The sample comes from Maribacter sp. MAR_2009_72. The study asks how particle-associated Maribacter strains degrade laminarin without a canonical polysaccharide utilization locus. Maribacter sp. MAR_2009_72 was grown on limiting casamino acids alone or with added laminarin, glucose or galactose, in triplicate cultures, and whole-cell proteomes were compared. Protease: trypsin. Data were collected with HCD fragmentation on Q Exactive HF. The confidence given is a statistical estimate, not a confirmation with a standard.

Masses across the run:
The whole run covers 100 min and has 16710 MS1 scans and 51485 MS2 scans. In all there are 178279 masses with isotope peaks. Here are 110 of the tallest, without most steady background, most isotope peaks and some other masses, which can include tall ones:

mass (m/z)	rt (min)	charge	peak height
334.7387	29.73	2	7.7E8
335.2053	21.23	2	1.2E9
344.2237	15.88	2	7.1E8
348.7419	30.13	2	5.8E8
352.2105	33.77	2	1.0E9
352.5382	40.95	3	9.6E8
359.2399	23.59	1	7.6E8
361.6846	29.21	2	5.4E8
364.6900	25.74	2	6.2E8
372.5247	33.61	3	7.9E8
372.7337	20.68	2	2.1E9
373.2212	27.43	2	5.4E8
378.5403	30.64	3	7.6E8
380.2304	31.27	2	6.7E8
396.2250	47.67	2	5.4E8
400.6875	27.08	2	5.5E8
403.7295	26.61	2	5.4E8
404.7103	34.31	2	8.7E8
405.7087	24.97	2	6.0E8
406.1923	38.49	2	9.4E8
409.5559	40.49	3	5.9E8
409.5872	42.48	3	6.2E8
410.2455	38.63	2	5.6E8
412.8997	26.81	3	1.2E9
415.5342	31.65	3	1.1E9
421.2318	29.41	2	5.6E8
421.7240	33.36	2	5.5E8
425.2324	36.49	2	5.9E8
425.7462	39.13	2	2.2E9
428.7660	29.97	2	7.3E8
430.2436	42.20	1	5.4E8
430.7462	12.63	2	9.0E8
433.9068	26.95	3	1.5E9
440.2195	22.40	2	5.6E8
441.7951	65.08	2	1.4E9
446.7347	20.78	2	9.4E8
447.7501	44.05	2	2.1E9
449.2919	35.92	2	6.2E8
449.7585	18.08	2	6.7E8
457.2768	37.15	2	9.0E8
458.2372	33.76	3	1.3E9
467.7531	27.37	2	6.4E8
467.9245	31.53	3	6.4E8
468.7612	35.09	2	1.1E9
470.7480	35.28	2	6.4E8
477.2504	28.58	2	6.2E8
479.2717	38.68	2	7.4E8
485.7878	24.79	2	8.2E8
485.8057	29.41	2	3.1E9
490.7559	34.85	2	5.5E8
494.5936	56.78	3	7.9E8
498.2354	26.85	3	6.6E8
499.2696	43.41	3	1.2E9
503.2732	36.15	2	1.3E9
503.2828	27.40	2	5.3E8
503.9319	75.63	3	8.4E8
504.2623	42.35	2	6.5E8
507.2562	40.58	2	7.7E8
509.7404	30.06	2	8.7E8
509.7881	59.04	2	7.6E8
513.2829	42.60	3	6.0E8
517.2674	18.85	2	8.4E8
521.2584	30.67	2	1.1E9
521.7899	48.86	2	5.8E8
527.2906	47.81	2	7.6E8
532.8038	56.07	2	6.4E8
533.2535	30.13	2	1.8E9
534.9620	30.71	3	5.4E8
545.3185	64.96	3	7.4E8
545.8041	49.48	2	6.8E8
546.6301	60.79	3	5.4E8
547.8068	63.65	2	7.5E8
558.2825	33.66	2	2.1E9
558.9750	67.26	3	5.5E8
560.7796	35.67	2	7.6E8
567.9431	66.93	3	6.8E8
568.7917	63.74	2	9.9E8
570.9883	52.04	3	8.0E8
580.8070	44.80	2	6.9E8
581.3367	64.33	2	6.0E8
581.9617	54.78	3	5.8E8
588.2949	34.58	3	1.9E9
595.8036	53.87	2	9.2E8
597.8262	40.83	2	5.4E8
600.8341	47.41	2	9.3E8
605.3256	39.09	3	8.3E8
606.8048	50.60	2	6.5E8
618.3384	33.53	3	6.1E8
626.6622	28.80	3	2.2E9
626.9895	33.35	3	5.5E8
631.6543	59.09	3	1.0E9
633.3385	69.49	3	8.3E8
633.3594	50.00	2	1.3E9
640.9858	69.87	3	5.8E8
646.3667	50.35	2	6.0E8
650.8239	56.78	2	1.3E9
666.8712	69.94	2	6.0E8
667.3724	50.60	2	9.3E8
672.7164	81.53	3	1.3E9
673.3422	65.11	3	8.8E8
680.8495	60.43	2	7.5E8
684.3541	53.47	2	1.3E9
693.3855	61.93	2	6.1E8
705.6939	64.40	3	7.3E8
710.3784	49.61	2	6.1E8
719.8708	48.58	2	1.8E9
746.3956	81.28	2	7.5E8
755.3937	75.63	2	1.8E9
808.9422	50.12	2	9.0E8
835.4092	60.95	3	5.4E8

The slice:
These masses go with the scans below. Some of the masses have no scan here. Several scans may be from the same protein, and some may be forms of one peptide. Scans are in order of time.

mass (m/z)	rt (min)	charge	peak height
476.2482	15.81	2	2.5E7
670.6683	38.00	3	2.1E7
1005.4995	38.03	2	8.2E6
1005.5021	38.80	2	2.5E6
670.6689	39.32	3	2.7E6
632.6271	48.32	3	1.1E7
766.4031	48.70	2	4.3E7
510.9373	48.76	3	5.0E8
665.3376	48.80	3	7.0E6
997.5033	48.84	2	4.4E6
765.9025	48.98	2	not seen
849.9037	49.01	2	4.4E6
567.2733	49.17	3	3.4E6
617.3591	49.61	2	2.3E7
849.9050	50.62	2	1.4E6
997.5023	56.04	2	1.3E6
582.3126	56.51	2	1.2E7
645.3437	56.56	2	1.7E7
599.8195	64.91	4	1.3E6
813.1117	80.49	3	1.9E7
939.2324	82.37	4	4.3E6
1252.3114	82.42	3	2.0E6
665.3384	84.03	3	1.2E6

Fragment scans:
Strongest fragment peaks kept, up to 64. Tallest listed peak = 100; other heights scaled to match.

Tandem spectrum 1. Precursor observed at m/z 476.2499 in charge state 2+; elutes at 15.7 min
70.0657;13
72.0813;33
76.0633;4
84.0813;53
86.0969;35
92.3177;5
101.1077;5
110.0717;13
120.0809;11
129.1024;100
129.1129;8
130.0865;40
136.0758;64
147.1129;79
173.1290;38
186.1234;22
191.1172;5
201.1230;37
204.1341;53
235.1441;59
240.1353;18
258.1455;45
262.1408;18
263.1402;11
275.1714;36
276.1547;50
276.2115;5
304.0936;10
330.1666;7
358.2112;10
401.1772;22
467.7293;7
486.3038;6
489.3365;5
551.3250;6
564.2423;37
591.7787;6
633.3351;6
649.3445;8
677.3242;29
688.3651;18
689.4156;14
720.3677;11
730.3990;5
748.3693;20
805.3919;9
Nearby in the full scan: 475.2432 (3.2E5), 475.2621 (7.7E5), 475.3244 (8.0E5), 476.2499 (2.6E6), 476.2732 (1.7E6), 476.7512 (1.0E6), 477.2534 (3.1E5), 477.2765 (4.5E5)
Assigned peaks:
| m/z | ion |
|---|---|
| 147.1129 | y1 +K |
| 204.1341 | y2 +G |
| 275.1714 | y3 +A |
| 551.3250 | y5 +YI |
| 401.1772 | b3 +RED |
| 564.2423 | b4 +Y |
| 677.3242 | b5 +I |
| 748.3693 | b6 +A |
| 805.3919 | b7 +G |
| 129.1024 | y1-H2O |
| 130.0865 | y1-NH3 |
| 186.1234 | y2-H2O |
| 258.1455 | y3-NH3 |
| 330.1666 | b5-H2O^2+ |
| 129.1129 | a1 |
| 720.3677 | a6 |
| 467.7293 | precursor-NH3^2+ |
| 84.0813 | K-NH3 immonium |
| 86.0969 | L/I immonium |
| 101.1077 | K immonium |
| 136.0758 | Y immonium |
Likeliest peptide: REDYIAGK
Est. probability: 0.99
Could also be: none in contention

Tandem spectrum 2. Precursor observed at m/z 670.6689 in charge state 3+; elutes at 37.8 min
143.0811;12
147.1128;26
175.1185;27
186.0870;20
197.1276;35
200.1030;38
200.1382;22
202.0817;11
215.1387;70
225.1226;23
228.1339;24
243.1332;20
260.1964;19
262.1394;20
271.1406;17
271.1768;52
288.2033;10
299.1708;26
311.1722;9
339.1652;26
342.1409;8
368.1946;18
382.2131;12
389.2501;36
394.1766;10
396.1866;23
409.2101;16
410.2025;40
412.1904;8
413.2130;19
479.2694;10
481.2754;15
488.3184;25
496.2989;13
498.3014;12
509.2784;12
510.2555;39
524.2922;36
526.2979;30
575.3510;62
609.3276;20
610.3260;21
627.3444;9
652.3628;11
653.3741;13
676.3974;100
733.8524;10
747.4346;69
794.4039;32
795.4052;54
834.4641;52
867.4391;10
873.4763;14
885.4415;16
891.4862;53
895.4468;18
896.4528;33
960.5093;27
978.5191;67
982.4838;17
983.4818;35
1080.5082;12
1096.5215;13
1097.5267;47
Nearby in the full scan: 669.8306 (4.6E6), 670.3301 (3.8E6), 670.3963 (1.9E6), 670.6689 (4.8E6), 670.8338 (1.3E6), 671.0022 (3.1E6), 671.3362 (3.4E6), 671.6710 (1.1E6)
Assigned peaks:
| m/z | ion |
|---|---|
| 175.1185 | y1 +R |
| 288.2033 | y2 +I |
| 389.2501 | y3 +T |
| 488.3184 | y4 +V |
| 575.3510 | y5 +S |
| 676.3974 | y6 +T |
| 747.4346 | y7 +A |
| 834.4641 | y8 +S |
| 891.4862 | y9 +G |
| 978.5191 | y10 +S |
| 143.0811 | b2 +AA |
| 200.1030 | b3 +G |
| 299.1708 | b4 +V |
| 413.2130 | b5 +N |
| 526.2979 | b6 +I |
| 627.3444 | b7 +T |
| 885.4415 | b11 |
| 271.1768 | y2-NH3 |
| 873.4763 | y9-H2O |
| 960.5093 | y10-H2O |
| 733.8524 | y16-H2O^2+ |
| 396.1866 | b5-NH3 |
| 498.3014 | a6 |
| 197.1276 | int IT-H2O |
| 200.1382 | int NI-CO |
| 202.0817 | int SGG |
| 215.1387 | int IT |
| 228.1339 | int NI |
| 271.1406 | int GVN |
Likeliest peptide: AAGVNITSGGGM(ox)SGSATSVTIR
Est. probability: 0.99
Could also be: none in contention
Further peaks fit a co-eluting peptide: ELNSTGQVTFDK [z=2] - y1 147.1128, b2 243.1332, y2 262.1394, y3 409.2101, y4 510.2555, y5 609.3276, y7 794.4039, y8 895.4468, y9 982.4838, y10 1096.5215

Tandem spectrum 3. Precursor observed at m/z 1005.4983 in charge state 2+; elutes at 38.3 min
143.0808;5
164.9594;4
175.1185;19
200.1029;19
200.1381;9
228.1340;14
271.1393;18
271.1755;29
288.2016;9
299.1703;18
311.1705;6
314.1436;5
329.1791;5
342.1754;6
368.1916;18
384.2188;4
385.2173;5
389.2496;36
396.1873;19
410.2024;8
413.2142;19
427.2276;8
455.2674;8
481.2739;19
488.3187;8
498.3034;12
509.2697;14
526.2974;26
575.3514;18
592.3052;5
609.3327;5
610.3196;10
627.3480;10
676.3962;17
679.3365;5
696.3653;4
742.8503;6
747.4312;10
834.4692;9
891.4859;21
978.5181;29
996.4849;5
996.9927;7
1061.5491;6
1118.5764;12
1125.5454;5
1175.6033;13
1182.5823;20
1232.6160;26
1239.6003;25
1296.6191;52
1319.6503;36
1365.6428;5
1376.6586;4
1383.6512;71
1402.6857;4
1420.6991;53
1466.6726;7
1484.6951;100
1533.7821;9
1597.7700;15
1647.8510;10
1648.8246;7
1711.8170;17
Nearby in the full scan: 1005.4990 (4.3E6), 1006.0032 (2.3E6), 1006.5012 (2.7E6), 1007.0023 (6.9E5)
The same neutral mass as scan 2, in a different charge state and at about the same time. Recurring here: that scan's y3, y4, y5, y6, y7, y8, y9 and y10.
Assigned peaks:
| m/z | ion |
|---|---|
| 175.1185 | y1 +R |
| 288.2016 | y2 +I |
| 389.2496 | y3 +T |
| 488.3187 | y4 +V |
| 575.3514 | y5 +S |
| 676.3962 | y6 +T |
| 747.4312 | y7 +A |
| 834.4692 | y8 +S |
| 891.4859 | y9 +G |
| 978.5181 | y10 +S |
| 1125.5454 | y11 +M(ox) |
| 1182.5823 | y12 +G |
| 1239.6003 | y13 +G |
| 1296.6191 | y14 +G |
| 1383.6512 | y15 +S |
| 1484.6951 | y16 +T |
| 742.8503 | y16^2+ |
| 1597.7700 | y17 +I |
| 1711.8170 | y18 +N |
| 143.0808 | b2 +AA |
| 200.1029 | b3 +G |
| 299.1703 | b4 +V |
| 413.2142 | b5 +N |
| 526.2974 | b6 +I |
| 627.3480 | b7 +T |
| 271.1755 | y2-NH3 |
| 1061.5491 | y11-CH4SO |
| 1118.5764 | y12-CH4SO |
| 1175.6033 | y13-CH4SO |
| 1232.6160 | y14-CH4SO |
| 1319.6503 | y15-CH4SO |
| 1365.6428 | y15-H2O |
| 1420.6991 | y16-CH4SO |
| 1466.6726 | y16-H2O |
| 1533.7821 | y17-CH4SO |
| 396.1873 | b5-NH3 |
| 509.2697 | b6-NH3 |
| 609.3327 | b7-H2O |
| 610.3196 | b7-NH3 |
| 696.3653 | b8-H2O |
| 385.2173 | a5 |
| 498.3034 | a6 |
| 996.4849 | precursor-H2O^2+ |
| 996.9927 | precursor-NH3^2+ |
| 200.1381 | int NI-CO |
| 228.1340 | int NI |
| 271.1393 | int GVN |
| 311.1705 | int NIT-H2O |
| 329.1791 | int NIT |
| 342.1754 | int AGVN |
Likeliest peptide: AAGVNITSGGGM(ox)SGSATSVTIR
Est. probability: 0.99
Could also be: none in contention

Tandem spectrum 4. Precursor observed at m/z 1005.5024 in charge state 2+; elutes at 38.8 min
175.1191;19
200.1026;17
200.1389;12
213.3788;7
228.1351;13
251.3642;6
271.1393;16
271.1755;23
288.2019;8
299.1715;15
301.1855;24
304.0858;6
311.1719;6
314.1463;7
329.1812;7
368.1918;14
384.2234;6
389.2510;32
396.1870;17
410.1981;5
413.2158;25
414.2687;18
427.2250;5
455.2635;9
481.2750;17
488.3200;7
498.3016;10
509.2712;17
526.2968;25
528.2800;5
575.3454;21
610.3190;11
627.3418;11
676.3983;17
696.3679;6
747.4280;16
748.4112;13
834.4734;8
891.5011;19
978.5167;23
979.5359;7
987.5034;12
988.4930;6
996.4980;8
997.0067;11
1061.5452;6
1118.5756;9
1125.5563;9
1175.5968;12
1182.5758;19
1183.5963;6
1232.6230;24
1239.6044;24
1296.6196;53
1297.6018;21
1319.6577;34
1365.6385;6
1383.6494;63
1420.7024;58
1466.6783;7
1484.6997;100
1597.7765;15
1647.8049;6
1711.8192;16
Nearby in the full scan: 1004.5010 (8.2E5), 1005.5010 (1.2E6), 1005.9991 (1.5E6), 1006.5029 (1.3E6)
The same neutral mass as scan 2, in a different charge state. The peaks in common include that scan's y3, y4, y5, y6, y7, y8, y9 and y10.
Assigned peaks:
| m/z | ion |
|---|---|
| 175.1191 | y1 +R |
| 288.2019 | y2 +I |
| 389.2510 | y3 +T |
| 488.3200 | y4 +V |
| 575.3454 | y5 +S |
| 676.3983 | y6 +T |
| 747.4280 | y7 +A |
| 834.4734 | y8 +S |
| 891.5011 | y9 +G |
| 978.5167 | y10 +S |
| 1125.5563 | y11 +M(ox) |
| 1182.5758 | y12 +G |
| 1239.6044 | y13 +G |
| 1296.6196 | y14 +G |
| 1383.6494 | y15 +S |
| 1484.6997 | y16 +T |
| 1597.7765 | y17 +I |
| 1711.8192 | y18 +N |
| 200.1026 | b3 +AAG |
| 299.1715 | b4 +V |
| 413.2158 | b5 +N |
| 526.2968 | b6 +I |
| 627.3418 | b7 +T |
| 271.1755 | y2-NH3 |
| 1118.5756 | y12-CH4SO |
| 1175.5968 | y13-CH4SO |
| 1232.6230 | y14-CH4SO |
| 1319.6577 | y15-CH4SO |
| 1365.6385 | y15-H2O |
| 1420.7024 | y16-CH4SO |
| 1466.6783 | y16-H2O |
| 396.1870 | b5-NH3 |
| 509.2712 | b6-NH3 |
| 610.3190 | b7-NH3 |
| 696.3679 | b8-H2O |
| 498.3016 | a6 |
| 996.4980 | precursor-H2O^2+ |
| 200.1389 | int NI-CO |
| 228.1351 | int NI |
| 271.1393 | int GVN |
| 311.1719 | int NIT-H2O |
| 329.1812 | int NIT |
| 384.2234 | int GVNI |
| 997.0067 | precursor-H2O^2+ isotope |
Likeliest peptide: AAGVNITSGGGM(ox)SGSATSVTIR
Est. probability: 0.99
Could also be: none in contention

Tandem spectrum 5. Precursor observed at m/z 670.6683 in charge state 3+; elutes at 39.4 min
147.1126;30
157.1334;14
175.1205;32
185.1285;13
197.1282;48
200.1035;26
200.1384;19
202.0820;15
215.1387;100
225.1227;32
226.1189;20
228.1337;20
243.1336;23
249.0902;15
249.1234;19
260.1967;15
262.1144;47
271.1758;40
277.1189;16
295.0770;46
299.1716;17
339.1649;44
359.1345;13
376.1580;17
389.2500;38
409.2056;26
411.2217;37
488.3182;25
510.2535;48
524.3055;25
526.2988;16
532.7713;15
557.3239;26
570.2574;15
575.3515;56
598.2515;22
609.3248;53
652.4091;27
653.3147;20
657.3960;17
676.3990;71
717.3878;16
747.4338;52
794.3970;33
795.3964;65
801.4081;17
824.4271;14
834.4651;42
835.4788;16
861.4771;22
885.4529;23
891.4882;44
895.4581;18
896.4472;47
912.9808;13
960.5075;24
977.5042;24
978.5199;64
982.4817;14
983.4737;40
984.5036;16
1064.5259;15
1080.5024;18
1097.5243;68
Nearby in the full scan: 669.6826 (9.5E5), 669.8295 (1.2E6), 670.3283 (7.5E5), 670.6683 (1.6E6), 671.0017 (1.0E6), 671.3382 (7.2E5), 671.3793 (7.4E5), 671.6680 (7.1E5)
Same neutral mass as scan 3, at another charge. Shared peaks include that scan's y3, y4, y5, y6, y7, y8, y9 and y10.
Assigned peaks:
| m/z | ion |
|---|---|
| 175.1205 | y1 +R |
| 389.2500 | y3 +TI |
| 488.3182 | y4 +V |
| 575.3515 | y5 +S |
| 676.3990 | y6 +T |
| 747.4338 | y7 +A |
| 834.4651 | y8 +S |
| 891.4882 | y9 +G |
| 978.5199 | y10 +S |
| 200.1035 | b3 +AAG |
| 299.1716 | b4 +V |
| 526.2988 | b6 +NI |
| 885.4529 | b11 |
| 271.1758 | y2-NH3 |
| 960.5075 | y10-H2O |
| 202.0820 | int SGG |
| 228.1337 | int AGV |
Likeliest peptide: AAGVNITSGGGM(ox)SGSATSVTIR
Est. probability: 0.99
Could also be: none in contention

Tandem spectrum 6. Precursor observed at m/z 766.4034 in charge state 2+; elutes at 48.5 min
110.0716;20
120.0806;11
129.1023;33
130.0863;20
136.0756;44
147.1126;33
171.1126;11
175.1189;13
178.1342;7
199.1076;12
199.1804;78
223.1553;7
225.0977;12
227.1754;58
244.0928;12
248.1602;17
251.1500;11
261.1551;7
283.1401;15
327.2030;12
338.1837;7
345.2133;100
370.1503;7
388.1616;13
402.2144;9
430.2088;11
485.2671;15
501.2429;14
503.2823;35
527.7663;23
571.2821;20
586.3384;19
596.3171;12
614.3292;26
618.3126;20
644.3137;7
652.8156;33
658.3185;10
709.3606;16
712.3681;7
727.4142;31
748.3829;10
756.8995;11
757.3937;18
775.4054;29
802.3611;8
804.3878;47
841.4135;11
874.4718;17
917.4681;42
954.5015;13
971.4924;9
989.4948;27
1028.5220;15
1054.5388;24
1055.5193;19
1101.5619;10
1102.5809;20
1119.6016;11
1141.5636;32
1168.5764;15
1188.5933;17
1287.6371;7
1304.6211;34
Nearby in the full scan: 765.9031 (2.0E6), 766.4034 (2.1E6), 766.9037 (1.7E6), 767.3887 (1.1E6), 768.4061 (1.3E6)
Assigned peaks:
| m/z | ion |
|---|---|
| 147.1126 | y1 +K |
| 248.1602 | y2 +T |
| 345.2133 | y3 +P |
| 503.2823 | y5 +GT |
| 618.3126 | y6 +D |
| 804.3878 | y7 +W |
| 917.4681 | y8 +L |
| 1054.5388 | y9 +H |
| 527.7663 | y9^2+ |
| 1141.5636 | y10 +S |
| 571.2821 | y10^2+ |
| 1304.6211 | y11 +Y |
| 652.8156 | y11^2+ |
| 709.3606 | y12^2+ +L |
| 227.1754 | b2 +IL |
| 614.3292 | b5 +YSH |
| 727.4142 | b6 +L |
| 1028.5220 | b8 +WD |
| 129.1023 | y1-H2O |
| 130.0863 | y1-NH3 |
| 327.2030 | y3-H2O |
| 485.2671 | y5-H2O |
| 596.3171 | b5-H2O |
| 1168.5764 | b10-H2O |
| 199.1804 | a2 |
| 586.3384 | a5 |
| 756.8995 | precursor-H2O^2+ |
| 757.3937 | precursor-NH3^2+ |
| 171.1126 | int TP-CO |
| 199.1076 | int TP |
| 223.1553 | int HL-CO |
| 225.0977 | int SH |
| 251.1500 | int HL |
| 338.1837 | int SHL |
| 370.1503 | int YSH-H2O |
| 388.1616 | int YSH |
| 501.2429 | int LYSH |
| 110.0716 | H immonium |
| 136.0756 | Y immonium |
Likeliest peptide: ILYSHLWDGTPTK picked at isotope +1
Est. probability: 0.99
Could also be: none in contention

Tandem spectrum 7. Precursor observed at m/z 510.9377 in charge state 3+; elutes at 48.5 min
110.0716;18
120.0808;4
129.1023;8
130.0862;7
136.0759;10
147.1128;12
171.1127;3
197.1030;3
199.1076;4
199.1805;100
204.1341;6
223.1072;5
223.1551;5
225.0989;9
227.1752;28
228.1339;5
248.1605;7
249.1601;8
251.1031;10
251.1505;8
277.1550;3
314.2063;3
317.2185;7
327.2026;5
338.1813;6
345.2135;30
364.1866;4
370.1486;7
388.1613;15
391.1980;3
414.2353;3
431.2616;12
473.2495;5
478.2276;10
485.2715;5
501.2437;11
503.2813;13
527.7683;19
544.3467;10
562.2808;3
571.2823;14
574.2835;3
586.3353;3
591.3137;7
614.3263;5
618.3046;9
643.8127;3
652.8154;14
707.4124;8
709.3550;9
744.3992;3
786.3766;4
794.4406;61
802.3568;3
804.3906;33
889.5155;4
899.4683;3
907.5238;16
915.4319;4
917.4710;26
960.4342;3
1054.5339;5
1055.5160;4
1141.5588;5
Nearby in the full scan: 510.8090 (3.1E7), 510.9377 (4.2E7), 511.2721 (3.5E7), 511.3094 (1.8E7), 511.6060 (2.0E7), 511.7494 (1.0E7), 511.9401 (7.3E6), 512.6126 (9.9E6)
Assigned peaks:
| m/z | ion |
|---|---|
| 147.1128 | y1 +K |
| 248.1605 | y2 +T |
| 345.2135 | y3 +P |
| 503.2813 | y5 +GT |
| 618.3046 | y6 +D |
| 804.3906 | y7 +W |
| 917.4710 | y8 +L |
| 1054.5339 | y9 +H |
| 527.7683 | y9^2+ |
| 1141.5588 | y10 +S |
| 571.2823 | y10^2+ |
| 652.8154 | y11^2+ +Y |
| 709.3550 | y12^2+ +L |
| 227.1752 | b2 +IL |
| 614.3263 | b5 +YSH |
| 129.1023 | y1-H2O |
| 130.0862 | y1-NH3 |
| 327.2026 | y3-H2O |
| 485.2715 | y5-H2O |
| 786.3766 | y7-H2O |
| 899.4683 | y8-H2O |
| 562.2808 | y10-H2O^2+ |
| 643.8127 | y11-H2O^2+ |
| 199.1805 | a2 |
| 586.3353 | a5 |
| 171.1127 | int TP-CO |
| 197.1030 | int SH-CO |
| 199.1076 | int TP |
| 223.1072 | int YS-CO |
| 223.1551 | int HL-CO |
| 225.0989 | int SH |
| 249.1601 | int LY-CO |
| 251.1031 | int YS |
| 251.1505 | int HL |
| 277.1550 | int LY |
| 338.1813 | int SHL |
| 364.1866 | int LYS |
| 370.1486 | int YSH-H2O |
| 388.1613 | int YSH |
| 501.2437 | int LYSH |
| 110.0716 | H immonium |
| 136.0759 | Y immonium |
Likeliest peptide: ILYSHLWDGTPTK
Est. probability: 0.99
Could also be: none in contention
Further peaks fit a co-eluting peptide: ILSYINIGK [z=2] - y2 204.1341, b3 314.2063, y3 317.2185, y4 431.2616, y5 544.3467, y7 794.4406, y8 907.5238

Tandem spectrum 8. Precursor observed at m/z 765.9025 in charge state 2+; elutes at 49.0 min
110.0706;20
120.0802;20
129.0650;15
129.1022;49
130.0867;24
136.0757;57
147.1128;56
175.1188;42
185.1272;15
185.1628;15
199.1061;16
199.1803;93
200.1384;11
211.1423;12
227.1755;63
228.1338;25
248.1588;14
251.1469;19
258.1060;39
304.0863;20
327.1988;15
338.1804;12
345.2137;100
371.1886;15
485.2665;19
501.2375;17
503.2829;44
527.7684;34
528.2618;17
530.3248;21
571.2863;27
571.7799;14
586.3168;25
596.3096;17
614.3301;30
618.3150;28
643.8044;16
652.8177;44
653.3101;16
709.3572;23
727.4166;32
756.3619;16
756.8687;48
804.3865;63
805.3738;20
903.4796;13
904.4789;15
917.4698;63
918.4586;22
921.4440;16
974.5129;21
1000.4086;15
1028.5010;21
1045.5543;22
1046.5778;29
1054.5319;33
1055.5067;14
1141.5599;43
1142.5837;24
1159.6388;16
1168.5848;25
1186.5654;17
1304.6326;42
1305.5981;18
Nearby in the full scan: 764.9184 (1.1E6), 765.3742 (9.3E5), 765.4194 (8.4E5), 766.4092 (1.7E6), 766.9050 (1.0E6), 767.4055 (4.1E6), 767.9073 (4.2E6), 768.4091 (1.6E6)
The same neutral mass as scan 7, at another charge and at about the same time. Recurring here: scan 7's y7, y8, y9, y9^2+, y10, y10^2+, y11^2+ and y12^2+.
Assigned peaks:
| m/z | ion |
|---|---|
| 147.1128 | y1 +K |
| 248.1588 | y2 +T |
| 345.2137 | y3 +P |
| 503.2829 | y5 +GT |
| 618.3150 | y6 +D |
| 804.3865 | y7 +W |
| 917.4698 | y8 +L |
| 1054.5319 | y9 +H |
| 527.7684 | y9^2+ |
| 1141.5599 | y10 +S |
| 571.2863 | y10^2+ |
| 1304.6326 | y11 +Y |
| 652.8177 | y11^2+ |
| 709.3572 | y12^2+ +L |
| 227.1755 | b2 +IL |
| 614.3301 | b5 +YSH |
| 727.4166 | b6 +L |
| 129.1022 | y1-H2O |
| 130.0867 | y1-NH3 |
| 327.1988 | y3-H2O |
| 485.2665 | y5-H2O |
| 643.8044 | y11-H2O^2+ |
| 596.3096 | b5-H2O |
| 1168.5848 | b10-H2O |
| 199.1803 | a2 |
| 199.1061 | int TP |
| 338.1804 | int SHL |
| 110.0706 | H immonium |
| 136.0757 | Y immonium |
Likeliest peptide: ILYSHLWDGTPTK
Est. probability: 0.99
Could also be: none in contention

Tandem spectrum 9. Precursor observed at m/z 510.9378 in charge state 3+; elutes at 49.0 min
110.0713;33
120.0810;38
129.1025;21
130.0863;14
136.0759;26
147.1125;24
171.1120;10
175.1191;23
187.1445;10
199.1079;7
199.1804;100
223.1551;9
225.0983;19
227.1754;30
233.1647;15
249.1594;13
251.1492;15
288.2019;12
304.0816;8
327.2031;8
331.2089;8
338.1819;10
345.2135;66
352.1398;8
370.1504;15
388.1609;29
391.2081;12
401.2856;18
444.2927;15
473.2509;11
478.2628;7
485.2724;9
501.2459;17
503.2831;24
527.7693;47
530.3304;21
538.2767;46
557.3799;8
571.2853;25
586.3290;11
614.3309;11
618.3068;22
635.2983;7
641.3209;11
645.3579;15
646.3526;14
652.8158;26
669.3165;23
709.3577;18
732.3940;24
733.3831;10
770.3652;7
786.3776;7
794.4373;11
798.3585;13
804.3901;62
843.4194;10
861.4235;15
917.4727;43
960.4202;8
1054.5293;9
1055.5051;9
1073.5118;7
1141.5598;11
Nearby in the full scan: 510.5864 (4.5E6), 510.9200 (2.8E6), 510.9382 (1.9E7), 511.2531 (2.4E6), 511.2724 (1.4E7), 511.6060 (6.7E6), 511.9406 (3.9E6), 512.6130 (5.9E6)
Same precursor as scan 7. Shared peaks include that scan's y7, y8, y9, y9^2+, y10, y10^2+, y11^2+ and y12^2+.
Assigned peaks:
| m/z | ion |
|---|---|
| 147.1125 | y1 +K |
| 345.2135 | y3 +PT |
| 503.2831 | y5 +GT |
| 618.3068 | y6 +D |
| 804.3901 | y7 +W |
| 917.4727 | y8 +L |
| 1054.5293 | y9 +H |
| 527.7693 | y9^2+ |
| 1141.5598 | y10 +S |
| 571.2853 | y10^2+ |
| 652.8158 | y11^2+ +Y |
| 709.3577 | y12^2+ +L |
| 227.1754 | b2 +IL |
| 614.3309 | b5 +YSH |
| 129.1025 | y1-H2O |
| 130.0863 | y1-NH3 |
| 327.2031 | y3-H2O |
| 485.2724 | y5-H2O |
| 786.3776 | y7-H2O |
| 199.1804 | a2 |
| 171.1120 | int TP-CO |
| 199.1079 | int TP |
| 223.1551 | int HL-CO |
| 225.0983 | int SH |
| 251.1492 | int HL |
| 338.1819 | int SHL |
| 370.1504 | int YSH-H2O |
| 388.1609 | int YSH |
| 501.2459 | int LYSH |
| 110.0713 | H immonium |
| 136.0759 | Y immonium |
Likeliest peptide: ILYSHLWDGTPTK
Est. probability: 0.99
Could also be: none in contention

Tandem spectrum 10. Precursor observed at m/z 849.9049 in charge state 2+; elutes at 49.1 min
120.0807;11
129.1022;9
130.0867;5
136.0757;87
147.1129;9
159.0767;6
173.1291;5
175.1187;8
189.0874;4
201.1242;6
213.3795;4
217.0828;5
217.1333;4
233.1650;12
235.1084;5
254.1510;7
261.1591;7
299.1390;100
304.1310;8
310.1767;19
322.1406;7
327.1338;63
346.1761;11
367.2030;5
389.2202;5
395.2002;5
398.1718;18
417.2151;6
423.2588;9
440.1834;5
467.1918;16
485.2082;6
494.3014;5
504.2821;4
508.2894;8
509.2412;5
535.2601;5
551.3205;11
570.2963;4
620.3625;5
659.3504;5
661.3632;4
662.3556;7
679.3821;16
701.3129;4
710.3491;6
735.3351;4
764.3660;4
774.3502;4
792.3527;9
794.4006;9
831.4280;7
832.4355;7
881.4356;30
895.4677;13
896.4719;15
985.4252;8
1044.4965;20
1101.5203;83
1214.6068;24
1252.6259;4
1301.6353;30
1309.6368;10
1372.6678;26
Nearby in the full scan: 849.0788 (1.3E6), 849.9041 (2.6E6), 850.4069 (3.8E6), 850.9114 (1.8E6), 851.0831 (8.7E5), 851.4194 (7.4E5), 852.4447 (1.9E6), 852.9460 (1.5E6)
Assigned peaks:
| m/z | ion |
|---|---|
| 147.1129 | y1 +K |
| 310.1767 | y2 +Y |
| 423.2588 | y3 +I |
| 494.3014 | y4 +A |
| 551.3205 | y5 +G |
| 679.3821 | y6 +Q |
| 794.4006 | y7 +D |
| 881.4356 | y8 +S |
| 1044.4965 | y9 +Y |
| 1101.5203 | y10 +G |
| 1214.6068 | y11 +L |
| 1301.6353 | y12 +S |
| 1372.6678 | y13 +A |
| 327.1338 | b2 +YY |
| 398.1718 | b3 +A |
| 485.2082 | b4 +S |
| 129.1022 | y1-H2O |
| 130.0867 | y1-NH3 |
| 662.3556 | y6-NH3 |
| 467.1918 | b4-H2O |
| 299.1390 | a2 |
| 159.0767 | int AS |
| 173.1291 | int SL-CO |
| 201.1242 | int SL |
| 235.1084 | int YA |
| 304.1310 | int YAS-H2O |
| 322.1406 | int YAS |
| 136.0757 | Y immonium |
Likeliest peptide: YYASLGYSDQGAIYK
Est. probability: 0.99
Could also be: none in contention

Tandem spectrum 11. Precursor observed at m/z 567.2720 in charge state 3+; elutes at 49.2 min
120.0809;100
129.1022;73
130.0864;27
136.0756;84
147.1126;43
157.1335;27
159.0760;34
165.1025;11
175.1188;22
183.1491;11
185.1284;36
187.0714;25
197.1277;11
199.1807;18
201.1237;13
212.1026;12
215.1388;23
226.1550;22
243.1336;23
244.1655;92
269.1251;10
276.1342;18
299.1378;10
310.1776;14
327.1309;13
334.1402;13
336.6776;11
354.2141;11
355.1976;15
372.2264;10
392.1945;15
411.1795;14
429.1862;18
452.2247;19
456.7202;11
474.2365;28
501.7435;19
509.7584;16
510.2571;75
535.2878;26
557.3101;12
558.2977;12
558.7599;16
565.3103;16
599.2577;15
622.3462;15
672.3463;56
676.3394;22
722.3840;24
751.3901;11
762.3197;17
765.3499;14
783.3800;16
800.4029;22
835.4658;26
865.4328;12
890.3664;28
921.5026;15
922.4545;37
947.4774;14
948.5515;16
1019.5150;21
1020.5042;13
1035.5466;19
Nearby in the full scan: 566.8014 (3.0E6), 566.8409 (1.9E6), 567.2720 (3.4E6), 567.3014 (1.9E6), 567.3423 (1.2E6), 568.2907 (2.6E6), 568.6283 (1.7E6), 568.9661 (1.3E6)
Assigned peaks:
| m/z | ion |
|---|---|
| 147.1126 | y1 +K |
| 310.1776 | y2 +Y |
| 327.1309 | b2 +YY |
| 129.1022 | y1-H2O |
| 130.0864 | y1-NH3 |
| 299.1378 | a2 |
| 136.0756 | Y immonium |
Likeliest peptide: YYASLGYSDQGAIYK picked at isotope +1
Est. probability: 0.35
Could also be: none of these (prob. 0.65)

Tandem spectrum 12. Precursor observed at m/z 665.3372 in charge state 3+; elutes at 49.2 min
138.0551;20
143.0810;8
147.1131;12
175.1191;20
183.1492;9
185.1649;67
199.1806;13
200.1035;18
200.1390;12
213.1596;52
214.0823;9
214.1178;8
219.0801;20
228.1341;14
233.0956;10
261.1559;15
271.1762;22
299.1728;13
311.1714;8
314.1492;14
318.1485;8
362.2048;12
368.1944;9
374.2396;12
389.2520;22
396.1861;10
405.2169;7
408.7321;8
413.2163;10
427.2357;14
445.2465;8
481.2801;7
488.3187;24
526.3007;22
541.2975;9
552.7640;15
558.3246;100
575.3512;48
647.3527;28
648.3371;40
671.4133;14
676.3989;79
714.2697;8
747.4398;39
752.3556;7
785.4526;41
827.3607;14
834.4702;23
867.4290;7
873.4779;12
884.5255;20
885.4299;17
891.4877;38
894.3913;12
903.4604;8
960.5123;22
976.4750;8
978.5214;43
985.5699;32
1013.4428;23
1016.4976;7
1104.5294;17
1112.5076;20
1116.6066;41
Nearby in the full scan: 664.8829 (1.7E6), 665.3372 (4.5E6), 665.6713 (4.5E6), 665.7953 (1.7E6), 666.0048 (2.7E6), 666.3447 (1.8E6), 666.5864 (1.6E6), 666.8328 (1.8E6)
Compared with scan 3, the neutral mass is about 15.99 Da lighter. Recurring here: that scan's y3, y4, y5, y6, y7, y8, y9 and y10.
Assigned peaks:
| m/z | ion |
|---|---|
| 175.1191 | y1 +R |
| 389.2520 | y3 +TI |
| 488.3187 | y4 +V |
| 575.3512 | y5 +S |
| 676.3989 | y6 +T |
| 747.4398 | y7 +A |
| 834.4702 | y8 +S |
| 891.4877 | y9 +G |
| 978.5214 | y10 +S |
| 143.0810 | b2 +AA |
| 200.1035 | b3 +G |
| 299.1728 | b4 +V |
| 413.2163 | b5 +N |
| 526.3007 | b6 +I |
| 885.4299 | b11 |
| 1016.4976 | b12 +M |
| 271.1762 | y2-NH3 |
| 558.3246 | y5-NH3 |
| 408.7321 | y8-H2O^2+ |
| 873.4779 | y9-H2O |
| 960.5123 | y10-H2O |
| 396.1861 | b5-NH3 |
| 867.4290 | b11-H2O |
| 200.1390 | int NI-CO |
| 214.1178 | int VN |
| 219.0801 | int MS |
| 228.1341 | int NI |
Likeliest peptide: AAGVNITSGGGMSGSATSVTIR
Est. probability: 0.99
Could also be: none in contention

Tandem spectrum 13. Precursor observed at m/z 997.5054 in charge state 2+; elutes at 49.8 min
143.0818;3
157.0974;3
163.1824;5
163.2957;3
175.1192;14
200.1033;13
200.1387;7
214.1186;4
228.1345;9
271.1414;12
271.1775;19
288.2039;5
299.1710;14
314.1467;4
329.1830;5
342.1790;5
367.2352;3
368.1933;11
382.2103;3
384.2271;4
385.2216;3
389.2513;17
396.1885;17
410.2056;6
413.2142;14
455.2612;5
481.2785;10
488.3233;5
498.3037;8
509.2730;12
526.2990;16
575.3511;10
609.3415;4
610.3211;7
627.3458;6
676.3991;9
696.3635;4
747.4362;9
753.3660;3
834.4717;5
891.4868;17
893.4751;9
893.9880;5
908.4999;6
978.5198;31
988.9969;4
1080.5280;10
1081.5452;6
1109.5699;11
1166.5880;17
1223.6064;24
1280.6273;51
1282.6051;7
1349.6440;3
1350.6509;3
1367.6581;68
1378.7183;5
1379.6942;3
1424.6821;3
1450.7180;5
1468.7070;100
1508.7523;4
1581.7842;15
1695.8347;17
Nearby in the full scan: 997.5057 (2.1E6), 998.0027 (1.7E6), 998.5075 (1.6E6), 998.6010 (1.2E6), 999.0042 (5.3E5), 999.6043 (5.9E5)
Same neutral mass as scan 12, at another charge. The peaks in common include that scan's y3, y4, y5, y6, y7, y8, y9 and y10.
Assigned peaks:
| m/z | ion |
|---|---|
| 175.1192 | y1 +R |
| 288.2039 | y2 +I |
| 389.2513 | y3 +T |
| 488.3233 | y4 +V |
| 575.3511 | y5 +S |
| 676.3991 | y6 +T |
| 747.4362 | y7 +A |
| 834.4717 | y8 +S |
| 891.4868 | y9 +G |
| 978.5198 | y10 +S |
| 1109.5699 | y11 +M |
| 1166.5880 | y12 +G |
| 1223.6064 | y13 +G |
| 1280.6273 | y14 +G |
| 1367.6581 | y15 +S |
| 1468.7070 | y16 +T |
| 1581.7842 | y17 +I |
| 1695.8347 | y18 +N |
| 143.0818 | b2 +AA |
| 200.1033 | b3 +G |
| 299.1710 | b4 +V |
| 413.2142 | b5 +N |
| 526.2990 | b6 +I |
| 627.3458 | b7 +T |
| 271.1775 | y2-NH3 |
| 1349.6440 | y15-H2O |
| 396.1885 | b5-NH3 |
| 509.2730 | b6-NH3 |
| 609.3415 | b7-H2O |
| 610.3211 | b7-NH3 |
| 696.3635 | b8-H2O |
| 385.2216 | a5 |
| 498.3037 | a6 |
| 988.9969 | precursor-NH3^2+ |
| 157.0974 | int GV |
| 200.1387 | int NI-CO |
| 214.1186 | int VN |
| 228.1345 | int NI |
| 271.1414 | int GVN |
| 329.1830 | int NIT |
| 342.1790 | int AGVN |
| 384.2271 | int GVNI |
| 1350.6509 | y15-H2O isotope |
Likeliest peptide: AAGVNITSGGGMSGSATSVTIR
Est. probability: 0.99
Could also be: none in contention

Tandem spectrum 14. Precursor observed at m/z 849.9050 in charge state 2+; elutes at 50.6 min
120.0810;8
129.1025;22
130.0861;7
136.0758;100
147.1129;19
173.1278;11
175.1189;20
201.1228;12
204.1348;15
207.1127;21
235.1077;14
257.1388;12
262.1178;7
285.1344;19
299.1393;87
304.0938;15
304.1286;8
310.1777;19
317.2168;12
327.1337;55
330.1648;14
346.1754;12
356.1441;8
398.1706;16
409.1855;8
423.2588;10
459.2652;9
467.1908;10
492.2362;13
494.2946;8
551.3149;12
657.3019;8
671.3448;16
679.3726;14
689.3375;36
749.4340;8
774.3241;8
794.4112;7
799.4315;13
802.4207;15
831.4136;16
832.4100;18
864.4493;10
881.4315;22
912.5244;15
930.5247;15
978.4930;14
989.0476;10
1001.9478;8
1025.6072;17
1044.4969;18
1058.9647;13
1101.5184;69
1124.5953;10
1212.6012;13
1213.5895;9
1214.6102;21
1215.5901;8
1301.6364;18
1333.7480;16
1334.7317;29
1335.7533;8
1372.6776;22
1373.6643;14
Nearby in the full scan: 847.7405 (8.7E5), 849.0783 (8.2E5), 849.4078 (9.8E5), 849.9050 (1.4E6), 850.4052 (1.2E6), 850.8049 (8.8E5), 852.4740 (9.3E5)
The same precursor as scan 10, but 2 min later. Recurring here: that scan's y6, y7, y8, y9, y10, y11, y12 and y13.
Assigned peaks:
| m/z | ion |
|---|---|
| 147.1129 | y1 +K |
| 310.1777 | y2 +Y |
| 423.2588 | y3 +I |
| 494.2946 | y4 +A |
| 551.3149 | y5 +G |
| 679.3726 | y6 +Q |
| 794.4112 | y7 +D |
| 881.4315 | y8 +S |
| 1044.4969 | y9 +Y |
| 1101.5184 | y10 +G |
| 1214.6102 | y11 +L |
| 1301.6364 | y12 +S |
| 1372.6776 | y13 +A |
| 327.1337 | b2 +YY |
| 398.1706 | b3 +A |
| 129.1025 | y1-H2O |
| 130.0861 | y1-NH3 |
| 467.1908 | b4-H2O |
| 299.1393 | a2 |
| 173.1278 | int SL-CO |
| 201.1228 | int SL |
| 207.1127 | int YA-CO |
| 235.1077 | int YA |
| 136.0758 | Y immonium |
Likeliest peptide: YYASLGYSDQGAIYK
Est. probability: 0.99
Could also be: none in contention

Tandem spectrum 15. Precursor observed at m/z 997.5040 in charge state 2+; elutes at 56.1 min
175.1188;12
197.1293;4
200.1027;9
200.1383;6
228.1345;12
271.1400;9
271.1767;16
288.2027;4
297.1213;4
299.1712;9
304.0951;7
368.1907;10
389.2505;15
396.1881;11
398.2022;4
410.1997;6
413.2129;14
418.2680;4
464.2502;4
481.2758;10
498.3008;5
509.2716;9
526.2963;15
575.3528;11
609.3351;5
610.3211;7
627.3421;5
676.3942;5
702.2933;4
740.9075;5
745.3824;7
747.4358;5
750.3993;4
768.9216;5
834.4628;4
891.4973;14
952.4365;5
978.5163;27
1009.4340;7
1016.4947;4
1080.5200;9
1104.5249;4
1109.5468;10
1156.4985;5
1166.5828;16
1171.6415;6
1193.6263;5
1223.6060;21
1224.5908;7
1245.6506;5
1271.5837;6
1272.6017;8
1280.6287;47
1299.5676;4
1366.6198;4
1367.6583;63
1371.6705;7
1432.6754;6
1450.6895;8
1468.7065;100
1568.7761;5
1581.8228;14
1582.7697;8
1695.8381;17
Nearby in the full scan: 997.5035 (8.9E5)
Same precursor as scan 13, but 6 min later. Shared peaks include scan 13's y10, y11, y12, y13, y14, y15, y16 and y18.
Assigned peaks:
| m/z | ion |
|---|---|
| 175.1188 | y1 +R |
| 288.2027 | y2 +I |
| 389.2505 | y3 +T |
| 575.3528 | y5 +SV |
| 676.3942 | y6 +T |
| 747.4358 | y7 +A |
| 834.4628 | y8 +S |
| 891.4973 | y9 +G |
| 978.5163 | y10 +S |
| 1109.5468 | y11 +M |
| 1166.5828 | y12 +G |
| 1223.6060 | y13 +G |
| 1280.6287 | y14 +G |
| 1367.6583 | y15 +S |
| 1468.7065 | y16 +T |
| 1695.8381 | y18 +NI |
| 200.1027 | b3 +AAG |
| 299.1712 | b4 +V |
| 413.2129 | b5 +N |
| 526.2963 | b6 +I |
| 627.3421 | b7 +T |
| 1016.4947 | b12 |
| 271.1767 | y2-NH3 |
| 1450.6895 | y16-H2O |
| 396.1881 | b5-NH3 |
| 509.2716 | b6-NH3 |
| 609.3351 | b7-H2O |
| 610.3211 | b7-NH3 |
| 498.3008 | a6 |
| 200.1383 | int NI-CO |
| 228.1345 | int NI |
| 271.1400 | int GVN |
Likeliest peptide: AAGVNITSGGGMSGSATSVTIR
Est. probability: 0.99
Could also be: none in contention

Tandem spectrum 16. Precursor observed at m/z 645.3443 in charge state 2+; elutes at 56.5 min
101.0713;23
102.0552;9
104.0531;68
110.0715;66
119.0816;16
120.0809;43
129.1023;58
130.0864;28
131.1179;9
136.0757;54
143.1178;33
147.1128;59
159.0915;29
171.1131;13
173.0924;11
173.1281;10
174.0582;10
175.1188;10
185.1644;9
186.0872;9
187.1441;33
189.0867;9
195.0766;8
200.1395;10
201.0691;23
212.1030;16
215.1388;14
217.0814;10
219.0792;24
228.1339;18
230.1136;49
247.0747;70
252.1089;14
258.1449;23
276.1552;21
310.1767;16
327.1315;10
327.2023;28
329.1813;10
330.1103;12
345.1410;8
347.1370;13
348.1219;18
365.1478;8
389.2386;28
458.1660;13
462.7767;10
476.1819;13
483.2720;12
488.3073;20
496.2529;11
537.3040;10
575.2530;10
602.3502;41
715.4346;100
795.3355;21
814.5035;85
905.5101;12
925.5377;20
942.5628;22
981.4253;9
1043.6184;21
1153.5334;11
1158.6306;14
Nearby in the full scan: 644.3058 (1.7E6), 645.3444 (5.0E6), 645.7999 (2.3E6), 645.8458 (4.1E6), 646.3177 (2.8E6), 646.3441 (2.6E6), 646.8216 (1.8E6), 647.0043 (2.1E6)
Assigned peaks:
| m/z | ion |
|---|---|
| 147.1128 | y1 +K |
| 276.1552 | y2 +E |
| 389.2386 | y3 +L |
| 488.3073 | y4 +V |
| 602.3502 | y5 +N |
| 715.4346 | y6 +L |
| 814.5035 | y7 +V |
| 942.5628 | y8 +Q |
| 1043.6184 | y9 +T |
| 1158.6306 | y10 +D |
| 247.0747 | b2 +MD |
| 348.1219 | b3 +T |
| 476.1819 | b4 +Q |
| 575.2530 | b5 +V |
| 129.1023 | y1-H2O |
| 130.0864 | y1-NH3 |
| 258.1449 | y2-H2O |
| 925.5377 | y8-NH3 |
| 462.7767 | y8-H2O^2+ |
| 330.1103 | b3-H2O |
| 458.1660 | b4-H2O |
| 219.0792 | a2 |
| 189.0867 | int DT-CO |
| 200.1395 | int QV-CO |
| 212.1030 | int TQ-H2O |
| 217.0814 | int DT |
| 228.1339 | int QV |
| 230.1136 | int TQ |
| 327.1315 | int DTQ-H2O |
| 327.2023 | int VLN |
| 329.1813 | int TQV |
| 345.1410 | int DTQ |
| 101.0713 | Q immonium |
| 102.0552 | E immonium |
| 104.0531 | M immonium |
Likeliest peptide: MDTQVLNVLEK
Est. probability: 0.99
Could also be: none in contention

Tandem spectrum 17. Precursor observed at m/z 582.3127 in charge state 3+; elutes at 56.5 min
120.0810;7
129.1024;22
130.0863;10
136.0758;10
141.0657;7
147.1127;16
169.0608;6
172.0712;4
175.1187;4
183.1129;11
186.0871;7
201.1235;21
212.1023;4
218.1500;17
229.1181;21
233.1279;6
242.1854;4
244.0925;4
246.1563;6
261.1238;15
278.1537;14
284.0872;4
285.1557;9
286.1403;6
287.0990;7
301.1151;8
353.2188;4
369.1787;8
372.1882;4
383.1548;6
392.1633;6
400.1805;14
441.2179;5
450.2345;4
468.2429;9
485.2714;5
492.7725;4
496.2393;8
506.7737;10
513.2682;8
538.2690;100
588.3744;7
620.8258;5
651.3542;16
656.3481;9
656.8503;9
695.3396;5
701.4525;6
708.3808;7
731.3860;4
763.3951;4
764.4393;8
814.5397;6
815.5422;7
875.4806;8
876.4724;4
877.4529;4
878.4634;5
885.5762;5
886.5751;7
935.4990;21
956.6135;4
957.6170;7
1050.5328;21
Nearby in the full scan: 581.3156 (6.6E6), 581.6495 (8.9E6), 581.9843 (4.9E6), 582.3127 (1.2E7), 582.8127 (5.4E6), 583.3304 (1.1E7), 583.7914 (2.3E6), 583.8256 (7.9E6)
Assigned peaks: none
Likeliest peptide: unidentified

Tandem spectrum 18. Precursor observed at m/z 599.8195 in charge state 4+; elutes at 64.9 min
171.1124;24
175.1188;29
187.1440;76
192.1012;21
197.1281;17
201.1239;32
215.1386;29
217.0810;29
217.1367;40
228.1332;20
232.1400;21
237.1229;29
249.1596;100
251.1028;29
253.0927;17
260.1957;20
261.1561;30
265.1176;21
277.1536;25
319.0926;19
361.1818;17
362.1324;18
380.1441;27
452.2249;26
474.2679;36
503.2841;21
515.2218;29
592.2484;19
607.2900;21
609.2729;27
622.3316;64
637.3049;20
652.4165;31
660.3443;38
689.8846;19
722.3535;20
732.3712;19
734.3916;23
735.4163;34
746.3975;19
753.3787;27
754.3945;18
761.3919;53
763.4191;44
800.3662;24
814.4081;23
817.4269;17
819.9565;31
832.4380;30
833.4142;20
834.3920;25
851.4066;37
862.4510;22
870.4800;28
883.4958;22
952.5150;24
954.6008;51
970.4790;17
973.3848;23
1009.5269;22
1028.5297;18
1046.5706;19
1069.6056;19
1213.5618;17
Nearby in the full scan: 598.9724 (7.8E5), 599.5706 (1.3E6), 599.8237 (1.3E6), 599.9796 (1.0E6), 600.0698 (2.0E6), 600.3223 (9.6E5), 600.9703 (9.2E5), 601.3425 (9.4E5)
Assigned peaks:
| m/z | ion |
|---|---|
| 261.1561 | y2 +NK |
| 503.2841 | y4 +EL |
| 954.6008 | y8 |
| 1069.6056 | y9 +D |
| 689.8846 | y12^2+ +TAH |
| 763.4191 | y13^2+ +F |
| 819.9565 | y14^2+ +L |
| 870.4800 | y15^2+ +T |
| 1009.5269 | y17^2+ +DY |
| 761.3919 | y19^3+ +YT |
| 277.1536 | b2 +IY |
| 249.1596 | a2 |
| 362.1324 | int YTD-H2O |
| 380.1441 | int YTD |
Likeliest peptide: IYTDYTLFTAHDPILKELNK picked at isotope +1
Est. probability: 0.99
Could also be: none in contention

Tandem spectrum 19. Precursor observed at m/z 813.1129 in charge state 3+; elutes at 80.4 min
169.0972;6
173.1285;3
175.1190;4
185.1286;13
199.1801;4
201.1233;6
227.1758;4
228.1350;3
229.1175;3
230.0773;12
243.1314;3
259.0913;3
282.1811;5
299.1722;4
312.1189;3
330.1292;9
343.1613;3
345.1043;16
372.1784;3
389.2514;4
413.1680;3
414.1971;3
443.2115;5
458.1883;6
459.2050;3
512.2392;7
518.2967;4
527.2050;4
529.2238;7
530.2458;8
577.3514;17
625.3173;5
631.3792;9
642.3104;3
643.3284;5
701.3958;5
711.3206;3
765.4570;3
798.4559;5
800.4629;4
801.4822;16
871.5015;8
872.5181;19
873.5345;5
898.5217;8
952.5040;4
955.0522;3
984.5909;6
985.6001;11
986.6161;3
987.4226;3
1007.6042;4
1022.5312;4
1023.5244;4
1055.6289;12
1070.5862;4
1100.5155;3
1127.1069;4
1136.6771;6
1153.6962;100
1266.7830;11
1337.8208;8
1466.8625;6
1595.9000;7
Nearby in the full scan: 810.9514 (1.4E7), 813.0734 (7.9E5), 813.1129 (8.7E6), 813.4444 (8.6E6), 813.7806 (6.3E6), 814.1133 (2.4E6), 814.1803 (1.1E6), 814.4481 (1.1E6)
Assigned peaks:
| m/z | ion |
|---|---|
| 389.2514 | y3 +NKK |
| 518.2967 | y4 +E |
| 631.3792 | y5 +L |
| 801.4822 | y7 +GI |
| 872.5181 | y8 +A |
| 985.6001 | y9 +L |
| 1153.6962 | y11 +PA |
| 577.3514 | y11^2+ |
| 1266.7830 | y12 +L |
| 1337.8208 | y13 +A |
| 1466.8625 | y14 +E |
| 1595.9000 | y15 +E |
| 798.4559 | y15^2+ |
| 898.5217 | y17^2+ +SI |
| 955.0522 | y18^2+ +L |
| 1127.1069 | y21^2+ +NDD |
| 185.1286 | b2 +AI |
| 299.1722 | b3 +N |
| 414.1971 | b4 +D |
| 529.2238 | b5 +D |
| 642.3104 | b6 +L |
| 1100.5155 | b10 |
| 1136.6771 | y11-NH3 |
| 169.0972 | int PA |
| 173.1285 | int LS-CO |
| 199.1801 | int IL-CO |
| 201.1233 | int LS |
| 227.1758 | int IL |
| 228.1350 | int IN |
| 229.1175 | int DL |
| 230.0773 | int ND |
| 259.0913 | int EE |
| 282.1811 | int ALP |
| 312.1189 | int EEA-H2O |
| 330.1292 | int EEA |
| 343.1613 | int IND |
| 345.1043 | int NDD |
| 372.1784 | int IEE |
| 443.2115 | int IEEA |
| 458.1883 | int INDD |
Likeliest peptide: AINDDLSIEEALPALAGILENKK
Est. probability: 0.99
Could also be: none in contention

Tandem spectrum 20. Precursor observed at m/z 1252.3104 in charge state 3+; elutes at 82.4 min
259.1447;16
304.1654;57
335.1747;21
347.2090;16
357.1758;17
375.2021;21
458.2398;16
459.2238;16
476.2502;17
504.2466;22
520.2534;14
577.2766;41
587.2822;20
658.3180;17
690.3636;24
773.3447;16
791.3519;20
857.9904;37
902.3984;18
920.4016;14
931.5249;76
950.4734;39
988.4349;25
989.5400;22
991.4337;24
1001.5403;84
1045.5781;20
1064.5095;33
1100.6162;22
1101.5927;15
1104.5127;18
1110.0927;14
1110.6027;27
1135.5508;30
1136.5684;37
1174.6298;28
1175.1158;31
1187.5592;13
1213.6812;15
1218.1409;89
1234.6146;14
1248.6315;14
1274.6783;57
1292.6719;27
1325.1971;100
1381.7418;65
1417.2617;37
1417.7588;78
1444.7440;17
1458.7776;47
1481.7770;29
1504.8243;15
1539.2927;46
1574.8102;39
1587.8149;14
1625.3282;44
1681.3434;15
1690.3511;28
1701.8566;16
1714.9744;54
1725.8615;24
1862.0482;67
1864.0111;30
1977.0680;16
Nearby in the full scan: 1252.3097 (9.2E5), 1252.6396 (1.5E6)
Assigned peaks:
| m/z | ion |
|---|---|
| 335.1747 | y3 +GMK |
| 520.2534 | y5 +GQ |
| 577.2766 | y6 +G |
| 690.3636 | y7 +L |
| 1136.5684 | y11 |
| 1292.6719 | y12 +R |
| 1504.8243 | y14 +LV |
| 1714.9744 | y16 +PL |
| 857.9904 | y16^2+ |
| 1862.0482 | y17 +F |
| 931.5249 | y17^2+ |
| 1977.0680 | y18 +D |
| 1045.5781 | y19^2+ +L |
| 1110.0927 | y20^2+ +E |
| 1174.6298 | y21^2+ +E |
| 1218.1409 | y22^2+ +S |
| 1274.6783 | y23^2+ +L |
| 1325.1971 | y24^2+ +T |
| 1381.7418 | y25^2+ +L |
| 1417.2617 | y26^2+ +A |
| 1481.7770 | y27^2+ +E |
| 1539.2927 | y28^2+ +D |
| 1574.8102 | y29^2+ +A |
| 1625.3282 | y30^2+ +T |
| 304.1654 | b3 +FGV |
| 375.2021 | b4 +A |
| 504.2466 | b5 +E |
| 791.3519 | b8 +TAD |
| 920.4016 | b9 +E |
| 991.4337 | b10 +A |
| 1104.5127 | b11 +L |
| 1101.5927 | y20-NH3^2+ |
| 1681.3434 | y31-NH3^2+ |
| 587.2822 | b6-H2O |
| 658.3180 | b7-H2O |
| 773.3447 | b8-H2O |
| 902.3984 | b9-H2O |
| 1187.5592 | b12-H2O |
| 347.2090 | a4 |
| 476.2502 | a5 |
| 357.1758 | int GVAE |
| 1110.6027 | y20^2+ isotope |
| 1417.7588 | y26^2+ isotope |
Likeliest peptide: FGVAETADEALTLSEELDFPLLVRPSYVLGGQGMK picked at isotope +2
Est. probability: 0.99
Could also be: none in contention

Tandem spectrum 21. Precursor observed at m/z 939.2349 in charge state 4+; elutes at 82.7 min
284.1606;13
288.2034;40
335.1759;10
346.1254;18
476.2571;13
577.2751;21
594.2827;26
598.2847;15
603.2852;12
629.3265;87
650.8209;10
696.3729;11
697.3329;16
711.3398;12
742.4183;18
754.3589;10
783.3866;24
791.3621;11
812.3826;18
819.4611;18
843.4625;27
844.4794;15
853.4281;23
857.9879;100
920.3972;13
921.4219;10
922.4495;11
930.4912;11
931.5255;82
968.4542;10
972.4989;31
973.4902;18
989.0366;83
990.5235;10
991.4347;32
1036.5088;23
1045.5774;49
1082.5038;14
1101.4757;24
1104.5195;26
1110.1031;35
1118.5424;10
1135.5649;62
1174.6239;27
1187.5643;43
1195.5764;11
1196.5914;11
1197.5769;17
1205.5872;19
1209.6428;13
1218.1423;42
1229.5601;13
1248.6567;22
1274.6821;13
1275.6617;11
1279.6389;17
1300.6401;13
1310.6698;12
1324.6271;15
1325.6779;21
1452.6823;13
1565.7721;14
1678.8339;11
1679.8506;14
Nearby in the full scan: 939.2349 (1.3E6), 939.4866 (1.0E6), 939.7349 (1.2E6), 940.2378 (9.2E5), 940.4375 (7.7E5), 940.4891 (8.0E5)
Assigned peaks:
| m/z | ion |
|---|---|
| 335.1759 | y3 +GMK |
| 577.2751 | y6 +GGQ |
| 696.3729 | y13^2+ |
| 857.9879 | y16^2+ +PLL |
| 931.5255 | y17^2+ +F |
| 989.0366 | y18^2+ +D |
| 1045.5774 | y19^2+ +L |
| 1110.1031 | y20^2+ +E |
| 1174.6239 | y21^2+ +E |
| 1218.1423 | y22^2+ +S |
| 1274.6821 | y23^2+ +L |
| 791.3621 | b8 |
| 920.3972 | b9 +E |
| 991.4347 | b10 +A |
| 1104.5195 | b11 +L |
| 1205.5872 | b12 +T |
| 1275.6617 | y12-NH3 |
| 1209.6428 | y22-NH3^2+ |
| 1187.5643 | b12-H2O |
| 1300.6401 | b13-H2O |
| 346.1254 | int SEE |
Likeliest peptide: FGVAETADEALTLSEELDFPLLVRPSYVLGGQGMK picked at isotope +1
Est. probability: 0.90
Could also be: none in contention

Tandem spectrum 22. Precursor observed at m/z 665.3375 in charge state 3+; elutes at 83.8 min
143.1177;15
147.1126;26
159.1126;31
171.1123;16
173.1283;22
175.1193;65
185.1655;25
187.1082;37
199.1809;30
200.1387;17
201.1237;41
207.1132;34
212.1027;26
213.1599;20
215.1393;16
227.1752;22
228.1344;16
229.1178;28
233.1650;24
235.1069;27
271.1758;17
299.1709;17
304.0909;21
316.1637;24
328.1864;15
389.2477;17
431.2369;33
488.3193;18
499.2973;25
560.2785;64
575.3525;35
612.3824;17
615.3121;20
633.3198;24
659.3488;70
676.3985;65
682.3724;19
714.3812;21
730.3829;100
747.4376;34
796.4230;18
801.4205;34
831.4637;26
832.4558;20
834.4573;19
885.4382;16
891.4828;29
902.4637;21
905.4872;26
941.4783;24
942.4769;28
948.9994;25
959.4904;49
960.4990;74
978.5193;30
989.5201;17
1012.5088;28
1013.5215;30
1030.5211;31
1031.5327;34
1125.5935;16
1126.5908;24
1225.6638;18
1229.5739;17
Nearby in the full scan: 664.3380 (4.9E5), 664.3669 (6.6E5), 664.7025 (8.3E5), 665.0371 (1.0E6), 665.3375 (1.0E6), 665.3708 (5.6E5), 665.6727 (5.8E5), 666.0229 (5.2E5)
The same precursor as scan 12, but 35 min later. Shared peaks include that scan's y3, y4, y5, y6, y7, y8, y9 and y10.
Assigned peaks:
| m/z | ion |
|---|---|
| 175.1193 | y1 +R |
| 389.2477 | y3 +TI |
| 488.3193 | y4 +V |
| 575.3525 | y5 +S |
| 676.3985 | y6 +T |
| 747.4376 | y7 +A |
| 834.4573 | y8 +S |
| 891.4828 | y9 +G |
| 978.5193 | y10 +S |
| 299.1709 | b4 |
| 714.3812 | b8 |
| 885.4382 | b11 +GGG |
| 271.1758 | y2-NH3 |
| 960.4990 | y10-H2O |
| 1229.5739 | b15-H2O |
| 228.1344 | int AGV |
Likeliest peptide: AAGVNITSGGGMSGSATSVTIR
Est. probability: 0.99
Could also be: none in contention

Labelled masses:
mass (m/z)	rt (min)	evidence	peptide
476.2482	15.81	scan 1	REDYIAGK
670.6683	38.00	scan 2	AAGVNITSGGGM(ox)SGSATSVTIR
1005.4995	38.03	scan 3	AAGVNITSGGGM(ox)SGSATSVTIR
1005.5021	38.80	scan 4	AAGVNITSGGGM(ox)SGSATSVTIR
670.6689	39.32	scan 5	AAGVNITSGGGM(ox)SGSATSVTIR
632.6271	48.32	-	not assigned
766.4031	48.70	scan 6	ILYSHLWDGTPTK picked at isotope +1
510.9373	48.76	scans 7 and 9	ILYSHLWDGTPTK
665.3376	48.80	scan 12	AAGVNITSGGGMSGSATSVTIR
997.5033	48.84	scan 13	AAGVNITSGGGMSGSATSVTIR
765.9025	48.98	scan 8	ILYSHLWDGTPTK
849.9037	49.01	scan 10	YYASLGYSDQGAIYK
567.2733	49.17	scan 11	YYASLGYSDQGAIYK picked at isotope +1 (only a guess)
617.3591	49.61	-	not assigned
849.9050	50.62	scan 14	YYASLGYSDQGAIYK
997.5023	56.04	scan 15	AAGVNITSGGGMSGSATSVTIR
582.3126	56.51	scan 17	not assigned
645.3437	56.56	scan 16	MDTQVLNVLEK
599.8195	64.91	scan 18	IYTDYTLFTAHDPILKELNK picked at isotope +1
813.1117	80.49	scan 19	AINDDLSIEEALPALAGILENKK
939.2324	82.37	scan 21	FGVAETADEALTLSEELDFPLLVRPSYVLGGQGMK picked at isotope +1
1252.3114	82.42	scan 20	FGVAETADEALTLSEELDFPLLVRPSYVLGGQGMK picked at isotope +2
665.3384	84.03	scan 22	AAGVNITSGGGMSGSATSVTIR